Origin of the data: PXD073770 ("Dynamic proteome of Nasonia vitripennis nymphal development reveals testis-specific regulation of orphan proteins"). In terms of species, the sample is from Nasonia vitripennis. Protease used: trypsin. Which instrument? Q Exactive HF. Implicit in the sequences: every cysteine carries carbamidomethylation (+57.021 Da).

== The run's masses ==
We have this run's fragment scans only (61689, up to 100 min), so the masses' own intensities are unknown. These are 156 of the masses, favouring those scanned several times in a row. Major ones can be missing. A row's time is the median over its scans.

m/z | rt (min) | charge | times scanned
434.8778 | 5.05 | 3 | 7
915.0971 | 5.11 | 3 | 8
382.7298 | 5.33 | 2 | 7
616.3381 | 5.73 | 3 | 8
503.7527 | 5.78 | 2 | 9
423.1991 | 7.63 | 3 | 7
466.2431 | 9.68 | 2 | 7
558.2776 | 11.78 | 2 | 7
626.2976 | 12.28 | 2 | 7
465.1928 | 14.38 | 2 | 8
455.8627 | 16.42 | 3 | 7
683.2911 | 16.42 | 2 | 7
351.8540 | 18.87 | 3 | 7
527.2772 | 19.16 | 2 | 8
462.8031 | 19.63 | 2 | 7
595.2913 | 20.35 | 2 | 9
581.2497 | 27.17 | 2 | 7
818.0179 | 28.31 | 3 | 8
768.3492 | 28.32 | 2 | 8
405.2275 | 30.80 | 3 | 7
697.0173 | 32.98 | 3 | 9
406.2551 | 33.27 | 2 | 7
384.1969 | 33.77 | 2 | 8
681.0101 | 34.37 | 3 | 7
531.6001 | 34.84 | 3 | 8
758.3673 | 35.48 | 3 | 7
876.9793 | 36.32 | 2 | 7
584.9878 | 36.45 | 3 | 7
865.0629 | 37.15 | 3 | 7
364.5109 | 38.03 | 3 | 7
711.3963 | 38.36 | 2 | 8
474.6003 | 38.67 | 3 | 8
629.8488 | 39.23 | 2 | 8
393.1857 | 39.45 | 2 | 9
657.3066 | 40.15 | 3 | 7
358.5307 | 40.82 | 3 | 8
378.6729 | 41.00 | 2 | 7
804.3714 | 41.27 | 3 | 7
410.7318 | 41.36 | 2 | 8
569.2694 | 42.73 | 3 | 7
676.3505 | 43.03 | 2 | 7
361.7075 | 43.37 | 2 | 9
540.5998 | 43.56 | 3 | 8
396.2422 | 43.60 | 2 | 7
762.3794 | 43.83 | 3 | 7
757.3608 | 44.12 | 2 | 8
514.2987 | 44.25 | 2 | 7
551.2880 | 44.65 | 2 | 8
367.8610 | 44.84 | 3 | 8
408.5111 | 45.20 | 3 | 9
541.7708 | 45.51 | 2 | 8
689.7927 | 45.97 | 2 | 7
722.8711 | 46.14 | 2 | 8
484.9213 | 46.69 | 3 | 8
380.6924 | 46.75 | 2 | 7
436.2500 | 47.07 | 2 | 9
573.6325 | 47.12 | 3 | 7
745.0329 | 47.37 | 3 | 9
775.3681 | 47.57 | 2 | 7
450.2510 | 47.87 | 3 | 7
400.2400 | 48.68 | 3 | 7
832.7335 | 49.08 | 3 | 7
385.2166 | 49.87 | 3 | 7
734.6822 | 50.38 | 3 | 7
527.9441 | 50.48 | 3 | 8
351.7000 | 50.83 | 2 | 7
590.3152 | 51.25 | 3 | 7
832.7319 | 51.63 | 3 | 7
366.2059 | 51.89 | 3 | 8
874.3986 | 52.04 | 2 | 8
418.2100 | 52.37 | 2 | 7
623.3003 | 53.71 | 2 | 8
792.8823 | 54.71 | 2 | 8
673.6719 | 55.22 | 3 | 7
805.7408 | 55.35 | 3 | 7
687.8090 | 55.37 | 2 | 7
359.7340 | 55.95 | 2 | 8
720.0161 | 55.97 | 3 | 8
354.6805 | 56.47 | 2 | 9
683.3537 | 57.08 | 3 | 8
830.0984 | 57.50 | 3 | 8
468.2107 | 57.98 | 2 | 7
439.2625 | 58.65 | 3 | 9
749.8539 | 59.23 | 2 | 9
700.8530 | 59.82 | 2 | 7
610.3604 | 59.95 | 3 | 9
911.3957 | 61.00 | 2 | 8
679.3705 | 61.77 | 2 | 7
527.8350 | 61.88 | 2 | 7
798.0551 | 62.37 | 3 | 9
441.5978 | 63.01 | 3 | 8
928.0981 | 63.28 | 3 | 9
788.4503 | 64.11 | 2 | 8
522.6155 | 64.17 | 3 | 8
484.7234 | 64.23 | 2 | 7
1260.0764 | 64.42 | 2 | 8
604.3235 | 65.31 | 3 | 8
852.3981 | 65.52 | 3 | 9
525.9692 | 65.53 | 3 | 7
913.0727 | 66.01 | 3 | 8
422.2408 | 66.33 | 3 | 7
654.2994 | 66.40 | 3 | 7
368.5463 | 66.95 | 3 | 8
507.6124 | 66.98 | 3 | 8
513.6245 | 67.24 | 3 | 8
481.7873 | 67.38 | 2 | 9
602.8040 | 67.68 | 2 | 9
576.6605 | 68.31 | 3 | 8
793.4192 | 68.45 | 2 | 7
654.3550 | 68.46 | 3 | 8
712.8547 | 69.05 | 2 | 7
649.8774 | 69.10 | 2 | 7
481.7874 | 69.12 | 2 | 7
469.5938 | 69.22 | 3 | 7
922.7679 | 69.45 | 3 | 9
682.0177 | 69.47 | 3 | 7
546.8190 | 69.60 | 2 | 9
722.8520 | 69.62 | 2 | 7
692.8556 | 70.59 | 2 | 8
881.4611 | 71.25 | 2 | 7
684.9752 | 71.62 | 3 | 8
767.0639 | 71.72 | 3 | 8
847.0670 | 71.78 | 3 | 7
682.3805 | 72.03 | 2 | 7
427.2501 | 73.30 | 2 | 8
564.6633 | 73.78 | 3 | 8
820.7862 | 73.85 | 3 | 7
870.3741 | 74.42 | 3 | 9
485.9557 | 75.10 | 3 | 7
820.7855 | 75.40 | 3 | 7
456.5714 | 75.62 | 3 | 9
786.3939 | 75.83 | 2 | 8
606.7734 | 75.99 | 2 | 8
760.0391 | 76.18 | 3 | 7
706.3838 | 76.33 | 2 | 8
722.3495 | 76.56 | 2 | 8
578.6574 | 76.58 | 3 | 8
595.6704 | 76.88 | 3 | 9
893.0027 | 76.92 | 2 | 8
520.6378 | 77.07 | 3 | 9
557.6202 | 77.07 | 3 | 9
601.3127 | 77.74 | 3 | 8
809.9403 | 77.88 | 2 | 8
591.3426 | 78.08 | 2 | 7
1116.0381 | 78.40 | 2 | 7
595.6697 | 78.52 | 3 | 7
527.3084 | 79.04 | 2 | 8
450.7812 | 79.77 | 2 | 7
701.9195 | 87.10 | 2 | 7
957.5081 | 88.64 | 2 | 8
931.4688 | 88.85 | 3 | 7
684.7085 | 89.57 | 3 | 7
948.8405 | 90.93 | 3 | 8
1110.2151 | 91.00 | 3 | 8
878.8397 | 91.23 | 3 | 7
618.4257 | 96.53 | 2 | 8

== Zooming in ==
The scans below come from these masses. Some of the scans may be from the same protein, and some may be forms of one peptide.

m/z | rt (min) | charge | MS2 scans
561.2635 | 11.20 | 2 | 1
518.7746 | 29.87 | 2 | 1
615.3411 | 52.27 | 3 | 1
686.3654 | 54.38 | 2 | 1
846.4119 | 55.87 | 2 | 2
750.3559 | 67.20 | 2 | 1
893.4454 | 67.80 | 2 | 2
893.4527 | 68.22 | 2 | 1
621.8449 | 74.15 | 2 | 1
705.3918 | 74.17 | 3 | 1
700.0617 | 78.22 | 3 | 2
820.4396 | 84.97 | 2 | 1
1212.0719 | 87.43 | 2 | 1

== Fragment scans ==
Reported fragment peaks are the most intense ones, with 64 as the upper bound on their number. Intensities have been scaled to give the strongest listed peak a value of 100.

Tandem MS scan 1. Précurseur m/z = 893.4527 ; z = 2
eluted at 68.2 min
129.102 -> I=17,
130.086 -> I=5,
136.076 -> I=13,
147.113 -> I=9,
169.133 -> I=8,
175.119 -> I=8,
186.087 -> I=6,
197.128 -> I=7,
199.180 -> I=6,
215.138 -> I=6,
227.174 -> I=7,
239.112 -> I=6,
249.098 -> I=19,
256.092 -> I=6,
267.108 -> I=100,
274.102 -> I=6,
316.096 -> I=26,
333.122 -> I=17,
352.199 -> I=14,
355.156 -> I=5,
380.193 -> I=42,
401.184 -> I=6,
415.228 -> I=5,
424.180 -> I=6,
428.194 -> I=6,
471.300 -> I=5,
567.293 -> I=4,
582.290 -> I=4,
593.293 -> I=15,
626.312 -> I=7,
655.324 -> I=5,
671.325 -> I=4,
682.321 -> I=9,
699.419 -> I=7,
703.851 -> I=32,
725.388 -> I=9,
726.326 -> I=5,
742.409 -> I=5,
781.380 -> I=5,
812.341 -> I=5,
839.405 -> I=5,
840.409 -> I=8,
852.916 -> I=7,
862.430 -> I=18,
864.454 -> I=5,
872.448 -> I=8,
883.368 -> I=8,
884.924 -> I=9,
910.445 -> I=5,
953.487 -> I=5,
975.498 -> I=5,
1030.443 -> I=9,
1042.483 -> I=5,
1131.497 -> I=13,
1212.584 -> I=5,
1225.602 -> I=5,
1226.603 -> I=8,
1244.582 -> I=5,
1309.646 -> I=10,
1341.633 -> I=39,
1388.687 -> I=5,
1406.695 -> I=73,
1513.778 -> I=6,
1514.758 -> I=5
Peak annotations:
y_1: 147.113
y_6: 626.312
y_7: 725.388
y_8: 840.409
y_9: 953.487
y_11: 1212.584
y_12: 1309.646
y_12 2+: 655.324
y_13: 1406.695
y_13 2+: 703.851
b_2: 267.108
b_3: 380.193
y_1-H2O: 129.102
y_1-NH3: 130.086
y_13-H2O: 1388.687
b_2-H2O: 249.098
a_2: 239.112
a_3: 352.199
prec-NH3 2+: 884.924
int(PPCVI): 567.293
int(PPCVID): 682.321
Imm-Y: 136.076
ID: [+42.0106]-SHLPPCVIDVGTGYTK
Est. probability: 90%
Competing matches: none
Source protein: Actin-related protein 3 (100124233, A0A7M7HC94)

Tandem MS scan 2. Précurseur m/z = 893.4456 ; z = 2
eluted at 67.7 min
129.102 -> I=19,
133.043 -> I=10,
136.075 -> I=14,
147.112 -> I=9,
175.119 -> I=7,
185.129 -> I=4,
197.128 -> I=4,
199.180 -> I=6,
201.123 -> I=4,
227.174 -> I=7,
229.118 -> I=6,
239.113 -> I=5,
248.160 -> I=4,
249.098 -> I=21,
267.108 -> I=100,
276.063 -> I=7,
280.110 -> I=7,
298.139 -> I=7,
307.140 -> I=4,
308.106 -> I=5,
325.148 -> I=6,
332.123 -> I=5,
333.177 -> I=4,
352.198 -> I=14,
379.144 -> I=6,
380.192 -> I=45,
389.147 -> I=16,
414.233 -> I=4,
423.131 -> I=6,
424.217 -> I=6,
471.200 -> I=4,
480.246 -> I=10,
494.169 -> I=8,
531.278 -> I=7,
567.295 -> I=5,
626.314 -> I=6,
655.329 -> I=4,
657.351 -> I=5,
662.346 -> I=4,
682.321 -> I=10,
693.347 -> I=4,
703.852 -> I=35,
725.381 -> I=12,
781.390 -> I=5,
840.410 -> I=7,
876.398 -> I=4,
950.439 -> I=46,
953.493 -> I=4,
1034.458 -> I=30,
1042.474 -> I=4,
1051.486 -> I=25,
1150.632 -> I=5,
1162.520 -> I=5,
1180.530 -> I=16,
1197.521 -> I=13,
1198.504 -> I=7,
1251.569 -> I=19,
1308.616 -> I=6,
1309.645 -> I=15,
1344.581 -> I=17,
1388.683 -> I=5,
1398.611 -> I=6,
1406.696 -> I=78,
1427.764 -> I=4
Same precursor as scan 1. Shared peaks include scan 1's y_6, y_7, y_8, y_9, y_12, y_12 2+, y_13 and y_13 2+.
Peak annotations:
y_1: 147.112
y_2: 248.160
y_6: 626.314
y_7: 725.381
y_8: 840.410
y_9: 953.493
y_12: 1309.645
y_12 2+: 655.329
y_13: 1406.696
y_13 2+: 703.852
b_2: 267.108
b_3: 380.192
y_1-H2O: 129.102
y_13-H2O: 1388.683
b_2-H2O: 249.098
a_2: 239.113
a_3: 352.198
int(ID-CO): 201.123
int(ID): 229.118
int(PPCVI): 567.295
int(PPCVID): 682.321
Imm-C(cam): 133.043
Imm-Y: 136.075
ID: [+42.0106]-SHLPPCVIDVGTGYTK
Est. probability: 99%
Competing matches: none
Source protein: Actin-related protein 3 (100124233, A0A7M7HC94)

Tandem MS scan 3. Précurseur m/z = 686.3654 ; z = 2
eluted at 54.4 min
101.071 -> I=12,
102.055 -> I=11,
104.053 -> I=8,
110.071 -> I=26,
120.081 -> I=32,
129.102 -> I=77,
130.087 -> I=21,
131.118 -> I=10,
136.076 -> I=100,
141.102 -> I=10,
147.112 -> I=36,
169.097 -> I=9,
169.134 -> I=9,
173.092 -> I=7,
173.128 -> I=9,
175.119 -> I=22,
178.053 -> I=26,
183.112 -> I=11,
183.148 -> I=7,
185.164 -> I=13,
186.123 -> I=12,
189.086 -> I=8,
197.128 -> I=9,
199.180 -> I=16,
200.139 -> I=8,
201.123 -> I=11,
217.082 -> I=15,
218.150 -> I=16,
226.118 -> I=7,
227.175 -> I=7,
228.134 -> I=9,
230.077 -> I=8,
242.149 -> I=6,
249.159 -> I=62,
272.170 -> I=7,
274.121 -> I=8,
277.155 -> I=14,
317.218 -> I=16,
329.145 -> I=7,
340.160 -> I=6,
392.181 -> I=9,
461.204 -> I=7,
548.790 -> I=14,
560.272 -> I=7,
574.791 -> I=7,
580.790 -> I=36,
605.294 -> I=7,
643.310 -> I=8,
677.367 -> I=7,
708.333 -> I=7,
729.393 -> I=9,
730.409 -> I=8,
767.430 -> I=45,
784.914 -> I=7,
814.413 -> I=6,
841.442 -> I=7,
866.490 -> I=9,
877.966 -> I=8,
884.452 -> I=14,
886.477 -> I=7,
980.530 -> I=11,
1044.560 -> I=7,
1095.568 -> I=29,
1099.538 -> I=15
Peak annotations:
y_1: 147.112
y_2: 218.150
y_3: 317.218
y_7: 767.430
y_8: 866.490
y_10: 1095.568
b_2: 277.155
b_3: 392.181
b_5: 605.294
y_1-H2O: 129.102
y_1-NH3: 130.087
y_2-H2O: 200.139
y_2-NH3: 201.123
a_2: 249.159
int(DNV): 329.145
Imm-Y: 136.076
ID: LYDNVSTYVVAK
Est. probability: 90%
Competing matches: none
Source protein: Transmembrane protein 214-A (A0A7M7G2A7)

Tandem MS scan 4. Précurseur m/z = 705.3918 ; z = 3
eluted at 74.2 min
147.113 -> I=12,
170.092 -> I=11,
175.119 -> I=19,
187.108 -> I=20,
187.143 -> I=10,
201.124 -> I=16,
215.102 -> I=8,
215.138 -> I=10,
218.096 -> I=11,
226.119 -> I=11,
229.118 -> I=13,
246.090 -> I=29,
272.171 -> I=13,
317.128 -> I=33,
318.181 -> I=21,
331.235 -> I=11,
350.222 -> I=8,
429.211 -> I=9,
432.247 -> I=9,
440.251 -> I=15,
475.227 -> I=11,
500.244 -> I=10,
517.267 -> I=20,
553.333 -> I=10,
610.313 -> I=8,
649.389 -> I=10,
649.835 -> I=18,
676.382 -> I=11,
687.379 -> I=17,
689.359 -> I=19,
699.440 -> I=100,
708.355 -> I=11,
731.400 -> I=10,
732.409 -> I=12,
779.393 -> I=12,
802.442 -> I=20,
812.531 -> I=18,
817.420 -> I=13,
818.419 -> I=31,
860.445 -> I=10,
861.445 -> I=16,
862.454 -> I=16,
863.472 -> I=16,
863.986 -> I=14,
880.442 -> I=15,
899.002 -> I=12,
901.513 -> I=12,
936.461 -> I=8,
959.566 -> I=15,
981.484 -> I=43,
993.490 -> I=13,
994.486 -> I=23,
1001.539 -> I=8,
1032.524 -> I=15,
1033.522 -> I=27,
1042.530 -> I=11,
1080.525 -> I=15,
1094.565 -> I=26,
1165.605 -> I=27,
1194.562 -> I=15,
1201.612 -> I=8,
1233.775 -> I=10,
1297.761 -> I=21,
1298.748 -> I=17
Peak annotations:
y_1: 147.113
y_3: 331.235
y_7: 699.440
y_7 2+: 350.222
y_8: 812.531
y_9: 959.566
y_12: 1297.761
y_12 2+: 649.389
y_16 2+: 863.472
y_17 2+: 899.002
b_3: 318.181
b_8: 817.420
b_10: 1042.530
int(GNKE): 429.211
int(PSAIA): 440.251
int(PSAIAI): 553.333
ID: LGFAGNKEPQLM[+15.9949]IPSAIAIK
Est. probability: 90%
Competing matches: none
Source protein: Actin-related protein 3 (100124233, A0A7M7HC94)

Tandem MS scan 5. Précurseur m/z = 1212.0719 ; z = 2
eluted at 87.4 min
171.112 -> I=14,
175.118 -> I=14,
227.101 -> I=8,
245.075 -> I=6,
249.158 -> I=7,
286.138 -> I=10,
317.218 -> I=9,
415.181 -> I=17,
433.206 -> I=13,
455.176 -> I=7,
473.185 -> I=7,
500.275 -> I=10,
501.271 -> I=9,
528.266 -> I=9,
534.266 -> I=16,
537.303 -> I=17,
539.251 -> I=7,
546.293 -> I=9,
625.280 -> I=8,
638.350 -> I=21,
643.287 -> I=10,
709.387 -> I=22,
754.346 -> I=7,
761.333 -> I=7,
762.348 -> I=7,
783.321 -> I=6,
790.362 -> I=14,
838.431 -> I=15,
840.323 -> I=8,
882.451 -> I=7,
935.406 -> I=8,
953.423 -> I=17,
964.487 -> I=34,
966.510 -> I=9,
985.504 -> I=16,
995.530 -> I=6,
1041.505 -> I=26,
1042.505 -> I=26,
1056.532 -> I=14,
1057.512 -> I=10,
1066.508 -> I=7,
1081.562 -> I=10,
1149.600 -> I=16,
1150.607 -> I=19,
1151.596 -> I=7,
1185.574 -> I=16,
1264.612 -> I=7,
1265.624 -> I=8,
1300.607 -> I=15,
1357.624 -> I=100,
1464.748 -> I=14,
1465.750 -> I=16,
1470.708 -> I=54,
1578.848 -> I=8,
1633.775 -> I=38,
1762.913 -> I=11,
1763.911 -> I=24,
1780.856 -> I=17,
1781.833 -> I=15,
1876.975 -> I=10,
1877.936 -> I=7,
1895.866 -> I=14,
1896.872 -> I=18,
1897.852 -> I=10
Peak annotations:
y_3: 317.218
y_5: 537.303
y_6: 638.350
y_7: 709.387
y_8: 838.431
y_9: 985.504
y_10: 1056.532
y_11: 1185.574
y_12: 1300.607
y_13: 1357.624
y_14: 1470.708
y_15: 1633.775
y_16: 1780.856
y_17: 1895.866
b_2: 171.112
b_4: 415.181
b_5: 528.266
b_6: 643.287
b_7: 790.362
b_8: 953.423
b_9: 1066.508
b_6-H2O: 625.280
b_8-H2O: 935.406
int(ED): 245.075
int(IGD): 286.138
int(EDLD): 473.185
int(LDFY): 539.251
y_17 M+1: 1896.872
ID: GIEDLDFYIGDEAFEATGYAVK
Est. probability: 99%
Competing matches: none
Source protein: Actin-related protein 3 (100124233, A0A7M7HC94)

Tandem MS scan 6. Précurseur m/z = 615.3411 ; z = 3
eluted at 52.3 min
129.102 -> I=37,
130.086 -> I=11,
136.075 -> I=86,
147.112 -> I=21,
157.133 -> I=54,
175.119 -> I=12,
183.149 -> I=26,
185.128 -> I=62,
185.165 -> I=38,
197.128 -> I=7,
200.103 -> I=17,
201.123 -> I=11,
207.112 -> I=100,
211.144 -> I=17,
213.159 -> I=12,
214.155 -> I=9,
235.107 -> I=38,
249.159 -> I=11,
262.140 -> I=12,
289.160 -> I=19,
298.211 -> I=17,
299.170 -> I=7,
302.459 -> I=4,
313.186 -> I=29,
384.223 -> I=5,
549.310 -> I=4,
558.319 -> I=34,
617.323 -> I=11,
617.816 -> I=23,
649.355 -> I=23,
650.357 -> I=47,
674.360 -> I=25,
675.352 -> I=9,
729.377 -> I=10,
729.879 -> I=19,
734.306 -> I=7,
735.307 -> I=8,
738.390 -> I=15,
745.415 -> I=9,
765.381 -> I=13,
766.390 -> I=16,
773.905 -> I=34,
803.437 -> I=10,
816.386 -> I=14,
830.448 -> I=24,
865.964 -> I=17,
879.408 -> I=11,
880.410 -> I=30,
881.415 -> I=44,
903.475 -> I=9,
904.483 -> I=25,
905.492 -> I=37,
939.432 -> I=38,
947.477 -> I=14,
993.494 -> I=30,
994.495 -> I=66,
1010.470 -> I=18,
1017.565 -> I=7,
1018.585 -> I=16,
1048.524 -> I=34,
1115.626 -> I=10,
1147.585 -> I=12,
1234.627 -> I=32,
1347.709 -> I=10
Peak annotations:
y_1: 147.112
y_2: 262.140
y_6: 617.323
y_7: 745.415
y_9: 947.477
y_10: 1048.524
y_11: 1147.585
y_12: 1234.627
y_12 2+: 617.816
y_13: 1347.709
y_13 2+: 674.360
y_14 2+: 738.390
y_15 2+: 773.905
y_16 2+: 830.448
y_17 2+: 865.964
b_2: 185.128
b_3: 298.211
y_1-H2O: 129.102
y_1-NH3: 130.086
y_14-H2O 2+: 729.377
y_14-NH3 2+: 729.879
a_2: 157.133
int(ANI): 299.170
int(LAQ): 313.186
int(ALAQ): 384.223
ID: LALAQISVTSDKGANIDK
Est. probability: 99%
Competing matches: none
Source protein: omega-amidase (A0A7M7QWW1)

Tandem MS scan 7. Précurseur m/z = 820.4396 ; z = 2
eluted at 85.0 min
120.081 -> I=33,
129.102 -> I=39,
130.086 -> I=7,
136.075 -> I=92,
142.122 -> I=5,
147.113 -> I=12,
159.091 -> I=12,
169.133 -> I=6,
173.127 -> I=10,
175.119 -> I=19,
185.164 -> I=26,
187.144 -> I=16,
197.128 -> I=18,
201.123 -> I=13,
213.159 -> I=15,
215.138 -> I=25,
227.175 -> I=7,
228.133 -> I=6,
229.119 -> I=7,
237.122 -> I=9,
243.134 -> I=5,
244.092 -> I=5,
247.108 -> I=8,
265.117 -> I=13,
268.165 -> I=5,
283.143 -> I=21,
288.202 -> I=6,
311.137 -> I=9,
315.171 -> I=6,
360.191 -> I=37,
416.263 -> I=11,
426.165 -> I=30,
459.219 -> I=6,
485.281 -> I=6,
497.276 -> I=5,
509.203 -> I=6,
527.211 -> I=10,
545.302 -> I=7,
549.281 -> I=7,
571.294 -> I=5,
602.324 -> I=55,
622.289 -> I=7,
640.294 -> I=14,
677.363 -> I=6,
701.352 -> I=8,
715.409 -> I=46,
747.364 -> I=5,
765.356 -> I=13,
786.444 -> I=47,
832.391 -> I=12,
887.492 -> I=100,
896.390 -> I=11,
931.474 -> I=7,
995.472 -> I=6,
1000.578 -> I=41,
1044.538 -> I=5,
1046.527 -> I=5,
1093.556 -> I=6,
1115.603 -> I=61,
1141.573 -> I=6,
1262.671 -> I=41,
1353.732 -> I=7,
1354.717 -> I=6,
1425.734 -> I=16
Peak annotations:
y_1: 175.119
y_2: 288.202
y_3: 416.263
y_4: 545.302
y_5: 602.324
y_6: 715.409
y_7: 786.444
y_8: 887.492
y_9: 1000.578
y_10: 1115.603
y_11: 1262.671
y_12: 1425.734
b_2: 215.138
b_5: 640.294
b_2-H2O: 197.128
b_3-H2O: 360.191
b_5-H2O: 622.289
a_2: 187.144
int(DI-CO): 201.123
int(DI): 229.119
int(TY-CO): 237.122
int(TY-H2O): 247.108
int(TY): 265.117
int(YF-CO): 283.143
int(YF): 311.137
int(YFD): 426.165
int(TYFD): 527.211
Imm-F: 120.081
Imm-Y: 136.075
ID: LTYFDITALGEQLR
Est. probability: 99%
Competing matches: none
Source protein: glutathione transferase (A0A7M6UVH5)

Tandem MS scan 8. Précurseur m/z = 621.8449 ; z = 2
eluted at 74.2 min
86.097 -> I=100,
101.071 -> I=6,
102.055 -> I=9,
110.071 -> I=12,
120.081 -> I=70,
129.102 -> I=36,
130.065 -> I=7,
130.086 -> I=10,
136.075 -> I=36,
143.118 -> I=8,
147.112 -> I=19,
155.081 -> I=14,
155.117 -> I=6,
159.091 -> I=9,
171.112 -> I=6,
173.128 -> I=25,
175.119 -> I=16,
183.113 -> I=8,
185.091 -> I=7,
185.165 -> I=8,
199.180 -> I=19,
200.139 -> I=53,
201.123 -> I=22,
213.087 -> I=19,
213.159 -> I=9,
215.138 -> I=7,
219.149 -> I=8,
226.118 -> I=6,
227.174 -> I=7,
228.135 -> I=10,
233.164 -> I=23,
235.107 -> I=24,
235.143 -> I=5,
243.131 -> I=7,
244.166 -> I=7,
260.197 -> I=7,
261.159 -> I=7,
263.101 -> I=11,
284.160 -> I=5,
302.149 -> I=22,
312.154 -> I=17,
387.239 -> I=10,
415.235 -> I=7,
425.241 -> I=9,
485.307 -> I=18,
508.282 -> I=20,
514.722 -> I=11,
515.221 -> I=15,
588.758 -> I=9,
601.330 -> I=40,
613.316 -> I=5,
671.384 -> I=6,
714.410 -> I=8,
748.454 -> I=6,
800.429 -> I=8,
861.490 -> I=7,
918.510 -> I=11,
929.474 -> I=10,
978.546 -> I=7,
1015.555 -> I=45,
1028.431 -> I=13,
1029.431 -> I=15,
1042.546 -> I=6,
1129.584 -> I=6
Peak annotations:
y_1: 147.112
y_2: 260.197
y_4: 485.307
y_5: 671.384
y_6: 800.429
y_7: 929.474
y_8: 1042.546
y_9: 1129.584
b_2: 201.123
y_1-H2O: 129.102
y_1-NH3: 130.086
b_2-H2O: 183.113
b_4-H2O: 425.241
a_2: 173.128
Imm-L/I: 86.097
Imm-Q: 101.071
Imm-E: 102.055
Imm-W: 159.091
ID: ISLEEWPQLK
Est. probability: 90%
Competing matches: none
Source protein: glutathione transferase (A0A7M6UVH5)

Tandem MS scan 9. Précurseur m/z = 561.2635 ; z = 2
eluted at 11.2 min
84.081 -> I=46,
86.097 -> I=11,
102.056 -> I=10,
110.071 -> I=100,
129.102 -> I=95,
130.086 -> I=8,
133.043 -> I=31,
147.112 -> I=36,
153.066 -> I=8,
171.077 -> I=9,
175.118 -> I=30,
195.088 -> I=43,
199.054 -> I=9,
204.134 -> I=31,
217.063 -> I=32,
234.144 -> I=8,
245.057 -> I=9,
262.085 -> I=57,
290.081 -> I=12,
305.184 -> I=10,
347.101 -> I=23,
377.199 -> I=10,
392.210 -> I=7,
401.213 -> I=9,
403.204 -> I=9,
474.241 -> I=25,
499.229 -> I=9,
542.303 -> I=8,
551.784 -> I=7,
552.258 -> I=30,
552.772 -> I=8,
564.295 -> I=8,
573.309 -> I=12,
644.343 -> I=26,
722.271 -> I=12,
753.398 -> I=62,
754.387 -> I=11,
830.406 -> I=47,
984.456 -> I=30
Peak annotations:
y_1: 147.112
y_2: 204.134
y_3: 305.184
y_4: 392.210
y_6: 564.295
y_10: 984.456
b_2: 195.088
y_1-H2O: 129.102
y_1-NH3: 130.086
prec-H2O 2+: 552.258
Imm-K-NH3: 84.081
Imm-E: 102.056
Imm-H: 110.071
ID: HGSFEATSTGK
Est. probability: 99%
Competing matches: none
Source protein: Transmembrane protein 214-A (A0A7M7G2A7)

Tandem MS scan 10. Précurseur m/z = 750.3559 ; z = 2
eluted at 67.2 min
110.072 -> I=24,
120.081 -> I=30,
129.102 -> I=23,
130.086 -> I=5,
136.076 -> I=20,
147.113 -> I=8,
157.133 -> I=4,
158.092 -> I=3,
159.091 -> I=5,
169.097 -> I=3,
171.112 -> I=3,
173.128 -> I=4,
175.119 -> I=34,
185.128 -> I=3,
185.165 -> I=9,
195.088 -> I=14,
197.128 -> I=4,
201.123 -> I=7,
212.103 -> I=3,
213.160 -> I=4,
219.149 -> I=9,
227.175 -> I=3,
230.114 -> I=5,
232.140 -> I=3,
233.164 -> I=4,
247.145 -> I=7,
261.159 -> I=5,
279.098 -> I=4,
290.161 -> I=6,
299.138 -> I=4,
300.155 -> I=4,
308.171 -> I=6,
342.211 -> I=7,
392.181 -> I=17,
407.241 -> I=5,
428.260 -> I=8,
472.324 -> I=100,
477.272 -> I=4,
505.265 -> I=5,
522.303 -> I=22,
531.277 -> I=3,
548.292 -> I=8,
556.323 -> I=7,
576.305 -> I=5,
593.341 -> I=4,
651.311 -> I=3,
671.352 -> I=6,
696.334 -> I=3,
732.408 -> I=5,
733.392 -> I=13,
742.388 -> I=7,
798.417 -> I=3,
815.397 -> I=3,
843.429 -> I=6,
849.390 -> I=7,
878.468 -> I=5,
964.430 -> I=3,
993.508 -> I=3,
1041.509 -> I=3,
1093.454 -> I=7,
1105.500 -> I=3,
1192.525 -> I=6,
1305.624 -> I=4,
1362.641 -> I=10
Peak annotations:
y_1: 175.119
y_4: 548.292
y_6: 849.390
y_7: 964.430
y_8: 1093.454
y_9: 1192.525
y_10: 1305.624
y_11: 1362.641
b_2: 195.088
b_3: 308.171
b_4: 407.241
b_6: 651.311
y_1-NH3: 158.092
b_3-H2O: 290.161
Imm-H: 110.072
Imm-W: 159.091
ID: HGLVEDWDLMER
Est. probability: 90%
Competing matches: none
Source protein: Actin-related protein 3 (100124233, A0A7M7HC94)

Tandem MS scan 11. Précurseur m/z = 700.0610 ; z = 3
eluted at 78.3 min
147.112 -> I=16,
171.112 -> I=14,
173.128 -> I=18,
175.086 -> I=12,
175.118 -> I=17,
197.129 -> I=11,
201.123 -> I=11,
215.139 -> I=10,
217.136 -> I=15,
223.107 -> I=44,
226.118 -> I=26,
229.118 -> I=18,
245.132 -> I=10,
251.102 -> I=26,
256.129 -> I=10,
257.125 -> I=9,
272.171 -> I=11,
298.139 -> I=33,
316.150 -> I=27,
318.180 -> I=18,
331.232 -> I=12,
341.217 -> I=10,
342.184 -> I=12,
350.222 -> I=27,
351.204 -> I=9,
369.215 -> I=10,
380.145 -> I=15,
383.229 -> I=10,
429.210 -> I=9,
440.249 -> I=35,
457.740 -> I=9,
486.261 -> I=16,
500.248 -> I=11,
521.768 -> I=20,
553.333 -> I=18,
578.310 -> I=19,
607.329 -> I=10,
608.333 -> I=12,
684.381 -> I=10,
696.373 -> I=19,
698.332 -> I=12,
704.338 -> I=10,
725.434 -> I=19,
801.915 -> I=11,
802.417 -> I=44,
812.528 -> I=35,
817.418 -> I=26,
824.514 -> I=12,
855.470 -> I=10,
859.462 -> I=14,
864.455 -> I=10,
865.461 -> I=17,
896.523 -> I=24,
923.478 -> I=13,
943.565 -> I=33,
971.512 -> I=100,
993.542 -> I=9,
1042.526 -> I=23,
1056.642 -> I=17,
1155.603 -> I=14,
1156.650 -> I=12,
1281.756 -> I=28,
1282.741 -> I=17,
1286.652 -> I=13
Against scan 4, the neutral mass is about 15.99 Da lighter. Recurring here: that scan's b_3, b_8, b_10, y_1, y_3, y_7 2+ and y_8. Shifted by that mass: scan 4's y_9 to 943.565, y_12 to 1281.756.
Peak annotations:
y_1: 147.112
y_3: 331.232
y_7 2+: 350.222
y_8: 812.528
y_9: 943.565
y_10: 1056.642
y_12: 1281.756
b_2: 171.112
b_3: 318.180
b_8: 817.418
b_9 2+: 457.740
b_10: 1042.526
b_10 2+: 521.768
b_11: 1155.603
b_11 2+: 578.310
b_12: 1286.652
y_7-H2O 2+: 341.217
int(PSA): 256.129
int(MIP): 342.184
int(IPSA): 369.215
int(GNKE): 429.210
int(PSAIA): 440.249
int(PSAIAI): 553.333
ID: LGFAGNKEPQLMIPSAIAIK
Est. probability: 99%
Competing matches: none
Source protein: Actin-related protein 3 (100124233, A0A7M7HC94)

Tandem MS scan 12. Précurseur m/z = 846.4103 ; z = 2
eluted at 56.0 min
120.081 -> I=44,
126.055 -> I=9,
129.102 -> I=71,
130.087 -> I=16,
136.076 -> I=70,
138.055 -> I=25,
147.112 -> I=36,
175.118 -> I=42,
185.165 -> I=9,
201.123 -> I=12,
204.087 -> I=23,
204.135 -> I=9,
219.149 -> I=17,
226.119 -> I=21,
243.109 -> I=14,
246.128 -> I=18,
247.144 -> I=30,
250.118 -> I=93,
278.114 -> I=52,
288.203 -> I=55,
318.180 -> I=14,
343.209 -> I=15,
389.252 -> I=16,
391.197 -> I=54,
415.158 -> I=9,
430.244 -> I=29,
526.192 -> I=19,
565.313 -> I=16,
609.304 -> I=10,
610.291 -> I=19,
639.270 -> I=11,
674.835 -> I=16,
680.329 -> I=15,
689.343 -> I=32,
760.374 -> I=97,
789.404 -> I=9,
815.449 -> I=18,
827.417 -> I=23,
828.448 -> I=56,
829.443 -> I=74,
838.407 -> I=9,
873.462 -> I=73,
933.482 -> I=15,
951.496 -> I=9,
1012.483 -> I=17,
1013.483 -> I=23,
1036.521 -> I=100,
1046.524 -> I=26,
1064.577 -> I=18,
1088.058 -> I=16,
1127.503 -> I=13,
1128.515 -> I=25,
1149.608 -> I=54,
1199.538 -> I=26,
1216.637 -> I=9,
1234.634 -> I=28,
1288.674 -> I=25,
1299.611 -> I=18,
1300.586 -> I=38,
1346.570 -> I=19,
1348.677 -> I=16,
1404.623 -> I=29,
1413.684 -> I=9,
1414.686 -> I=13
Peak annotations:
y_1: 175.118
y_3: 343.209
y_4: 430.244
y_6: 689.343
y_7: 760.374
y_8: 873.462
y_9: 1036.521
y_10: 1149.608
b_4: 415.158
b_5-NH3: 526.192
b_6-NH3: 639.270
Imm-Y: 136.076
ID: ANDNQLYIACVSPAR
Est. probability: 99%
Competing matches: none
Source protein: omega-amidase (A0A7M7QWW1)

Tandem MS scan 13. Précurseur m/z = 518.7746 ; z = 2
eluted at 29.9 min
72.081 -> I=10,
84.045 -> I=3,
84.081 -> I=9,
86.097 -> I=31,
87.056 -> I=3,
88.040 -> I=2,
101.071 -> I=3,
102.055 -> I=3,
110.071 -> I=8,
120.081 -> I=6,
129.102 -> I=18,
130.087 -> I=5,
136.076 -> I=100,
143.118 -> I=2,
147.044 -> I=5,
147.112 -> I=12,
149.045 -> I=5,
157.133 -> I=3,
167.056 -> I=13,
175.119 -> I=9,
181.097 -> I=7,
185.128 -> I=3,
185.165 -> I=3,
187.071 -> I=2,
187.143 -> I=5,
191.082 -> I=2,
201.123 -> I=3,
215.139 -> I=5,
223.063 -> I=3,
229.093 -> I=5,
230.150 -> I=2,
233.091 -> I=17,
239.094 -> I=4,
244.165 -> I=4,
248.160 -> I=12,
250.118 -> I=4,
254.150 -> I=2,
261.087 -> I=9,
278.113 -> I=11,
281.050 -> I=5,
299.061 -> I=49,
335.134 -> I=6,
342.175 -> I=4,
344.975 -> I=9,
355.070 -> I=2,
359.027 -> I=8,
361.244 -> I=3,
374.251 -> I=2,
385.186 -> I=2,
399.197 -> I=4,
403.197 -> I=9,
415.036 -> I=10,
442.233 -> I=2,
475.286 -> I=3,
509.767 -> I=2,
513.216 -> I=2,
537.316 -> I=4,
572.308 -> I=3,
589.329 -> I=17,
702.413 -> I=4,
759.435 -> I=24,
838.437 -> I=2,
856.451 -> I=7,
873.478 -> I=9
Peak annotations:
y_1: 147.112
y_2: 248.160
y_3: 361.244
y_4: 475.286
y_5: 589.329
y_6: 702.413
y_7: 759.435
y_8: 873.478
b_2: 278.113
b_3: 335.134
y_1-H2O: 129.102
y_1-NH3: 130.087
y_2-H2O: 230.150
y_5-NH3: 572.308
y_8-NH3: 856.451
b_2-NH3: 261.087
a_2: 250.118
prec-H2O 2+: 509.767
int(IT-CO): 187.143
int(IT): 215.139
int(NN): 229.093
int(INN): 342.175
int(NGIN): 399.197
Imm-K-NH3: 84.081
Imm-L/I: 86.097
Imm-N: 87.056
Imm-Y: 136.076
ID: YNGINNITK
Est. probability: 99%
Competing matches: none
Source protein: Actin-related protein 3 (100124233, A0A7M7HC94)

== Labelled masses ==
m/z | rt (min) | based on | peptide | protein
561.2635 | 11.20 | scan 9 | HGSFEATSTGK | Transmembrane protein 214-A (A0A7M7G2A7)
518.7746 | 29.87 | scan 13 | YNGINNITK | Actin-related protein 3 (A0A7M7HC94)
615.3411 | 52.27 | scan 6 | LALAQISVTSDKGANIDK | omega-amidase (A0A7M7QWW1)
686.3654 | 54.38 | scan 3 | LYDNVSTYVVAK | Transmembrane protein 214-A (A0A7M7G2A7)
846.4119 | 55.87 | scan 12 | ANDNQLYIACVSPAR | omega-amidase (A0A7M7QWW1)
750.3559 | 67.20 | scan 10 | HGLVEDWDLMER | Actin-related protein 3 (A0A7M7HC94)
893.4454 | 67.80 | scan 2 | [+42.0106]-SHLPPCVIDVGTGYTK | Actin-related protein 3 (A0A7M7HC94)
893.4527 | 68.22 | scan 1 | [+42.0106]-SHLPPCVIDVGTGYTK | Actin-related protein 3 (A0A7M7HC94)
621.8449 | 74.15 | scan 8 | ISLEEWPQLK | glutathione transferase (A0A7M6UVH5)
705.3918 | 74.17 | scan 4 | LGFAGNKEPQLM[+15.9949]IPSAIAIK | Actin-related protein 3 (A0A7M7HC94)
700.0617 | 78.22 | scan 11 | LGFAGNKEPQLMIPSAIAIK | Actin-related protein 3 (A0A7M7HC94)
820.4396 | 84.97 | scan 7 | LTYFDITALGEQLR | glutathione transferase (A0A7M6UVH5)
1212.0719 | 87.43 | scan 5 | GIEDLDFYIGDEAFEATGYAVK | Actin-related protein 3 (A0A7M7HC94)

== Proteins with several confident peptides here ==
- Scans 1, 2, 4, 5, 10, 11 and 13: 5 peptides of Actin-related protein 3 (100124233, A0A7M7HC94). These scans cover residues 2-37, 53-74, 79-90 and 254-262 of its 416 residues.
- Scans 3 and 9: 2 peptides of Transmembrane protein 214-A (A0A7M7G2A7). These scans cover residues 498-508 and 573-584 of its 683 residues.
- Scans 6 and 12: 2 peptides of omega-amidase (A0A7M7QWW1). These scans cover residues 341-358 and 532-546 of its 615 residues.
- Scans 7 and 8: 2 peptides of glutathione transferase (A0A7M6UVH5). These scans cover residues 6-19 and 34-43 of its 202 residues.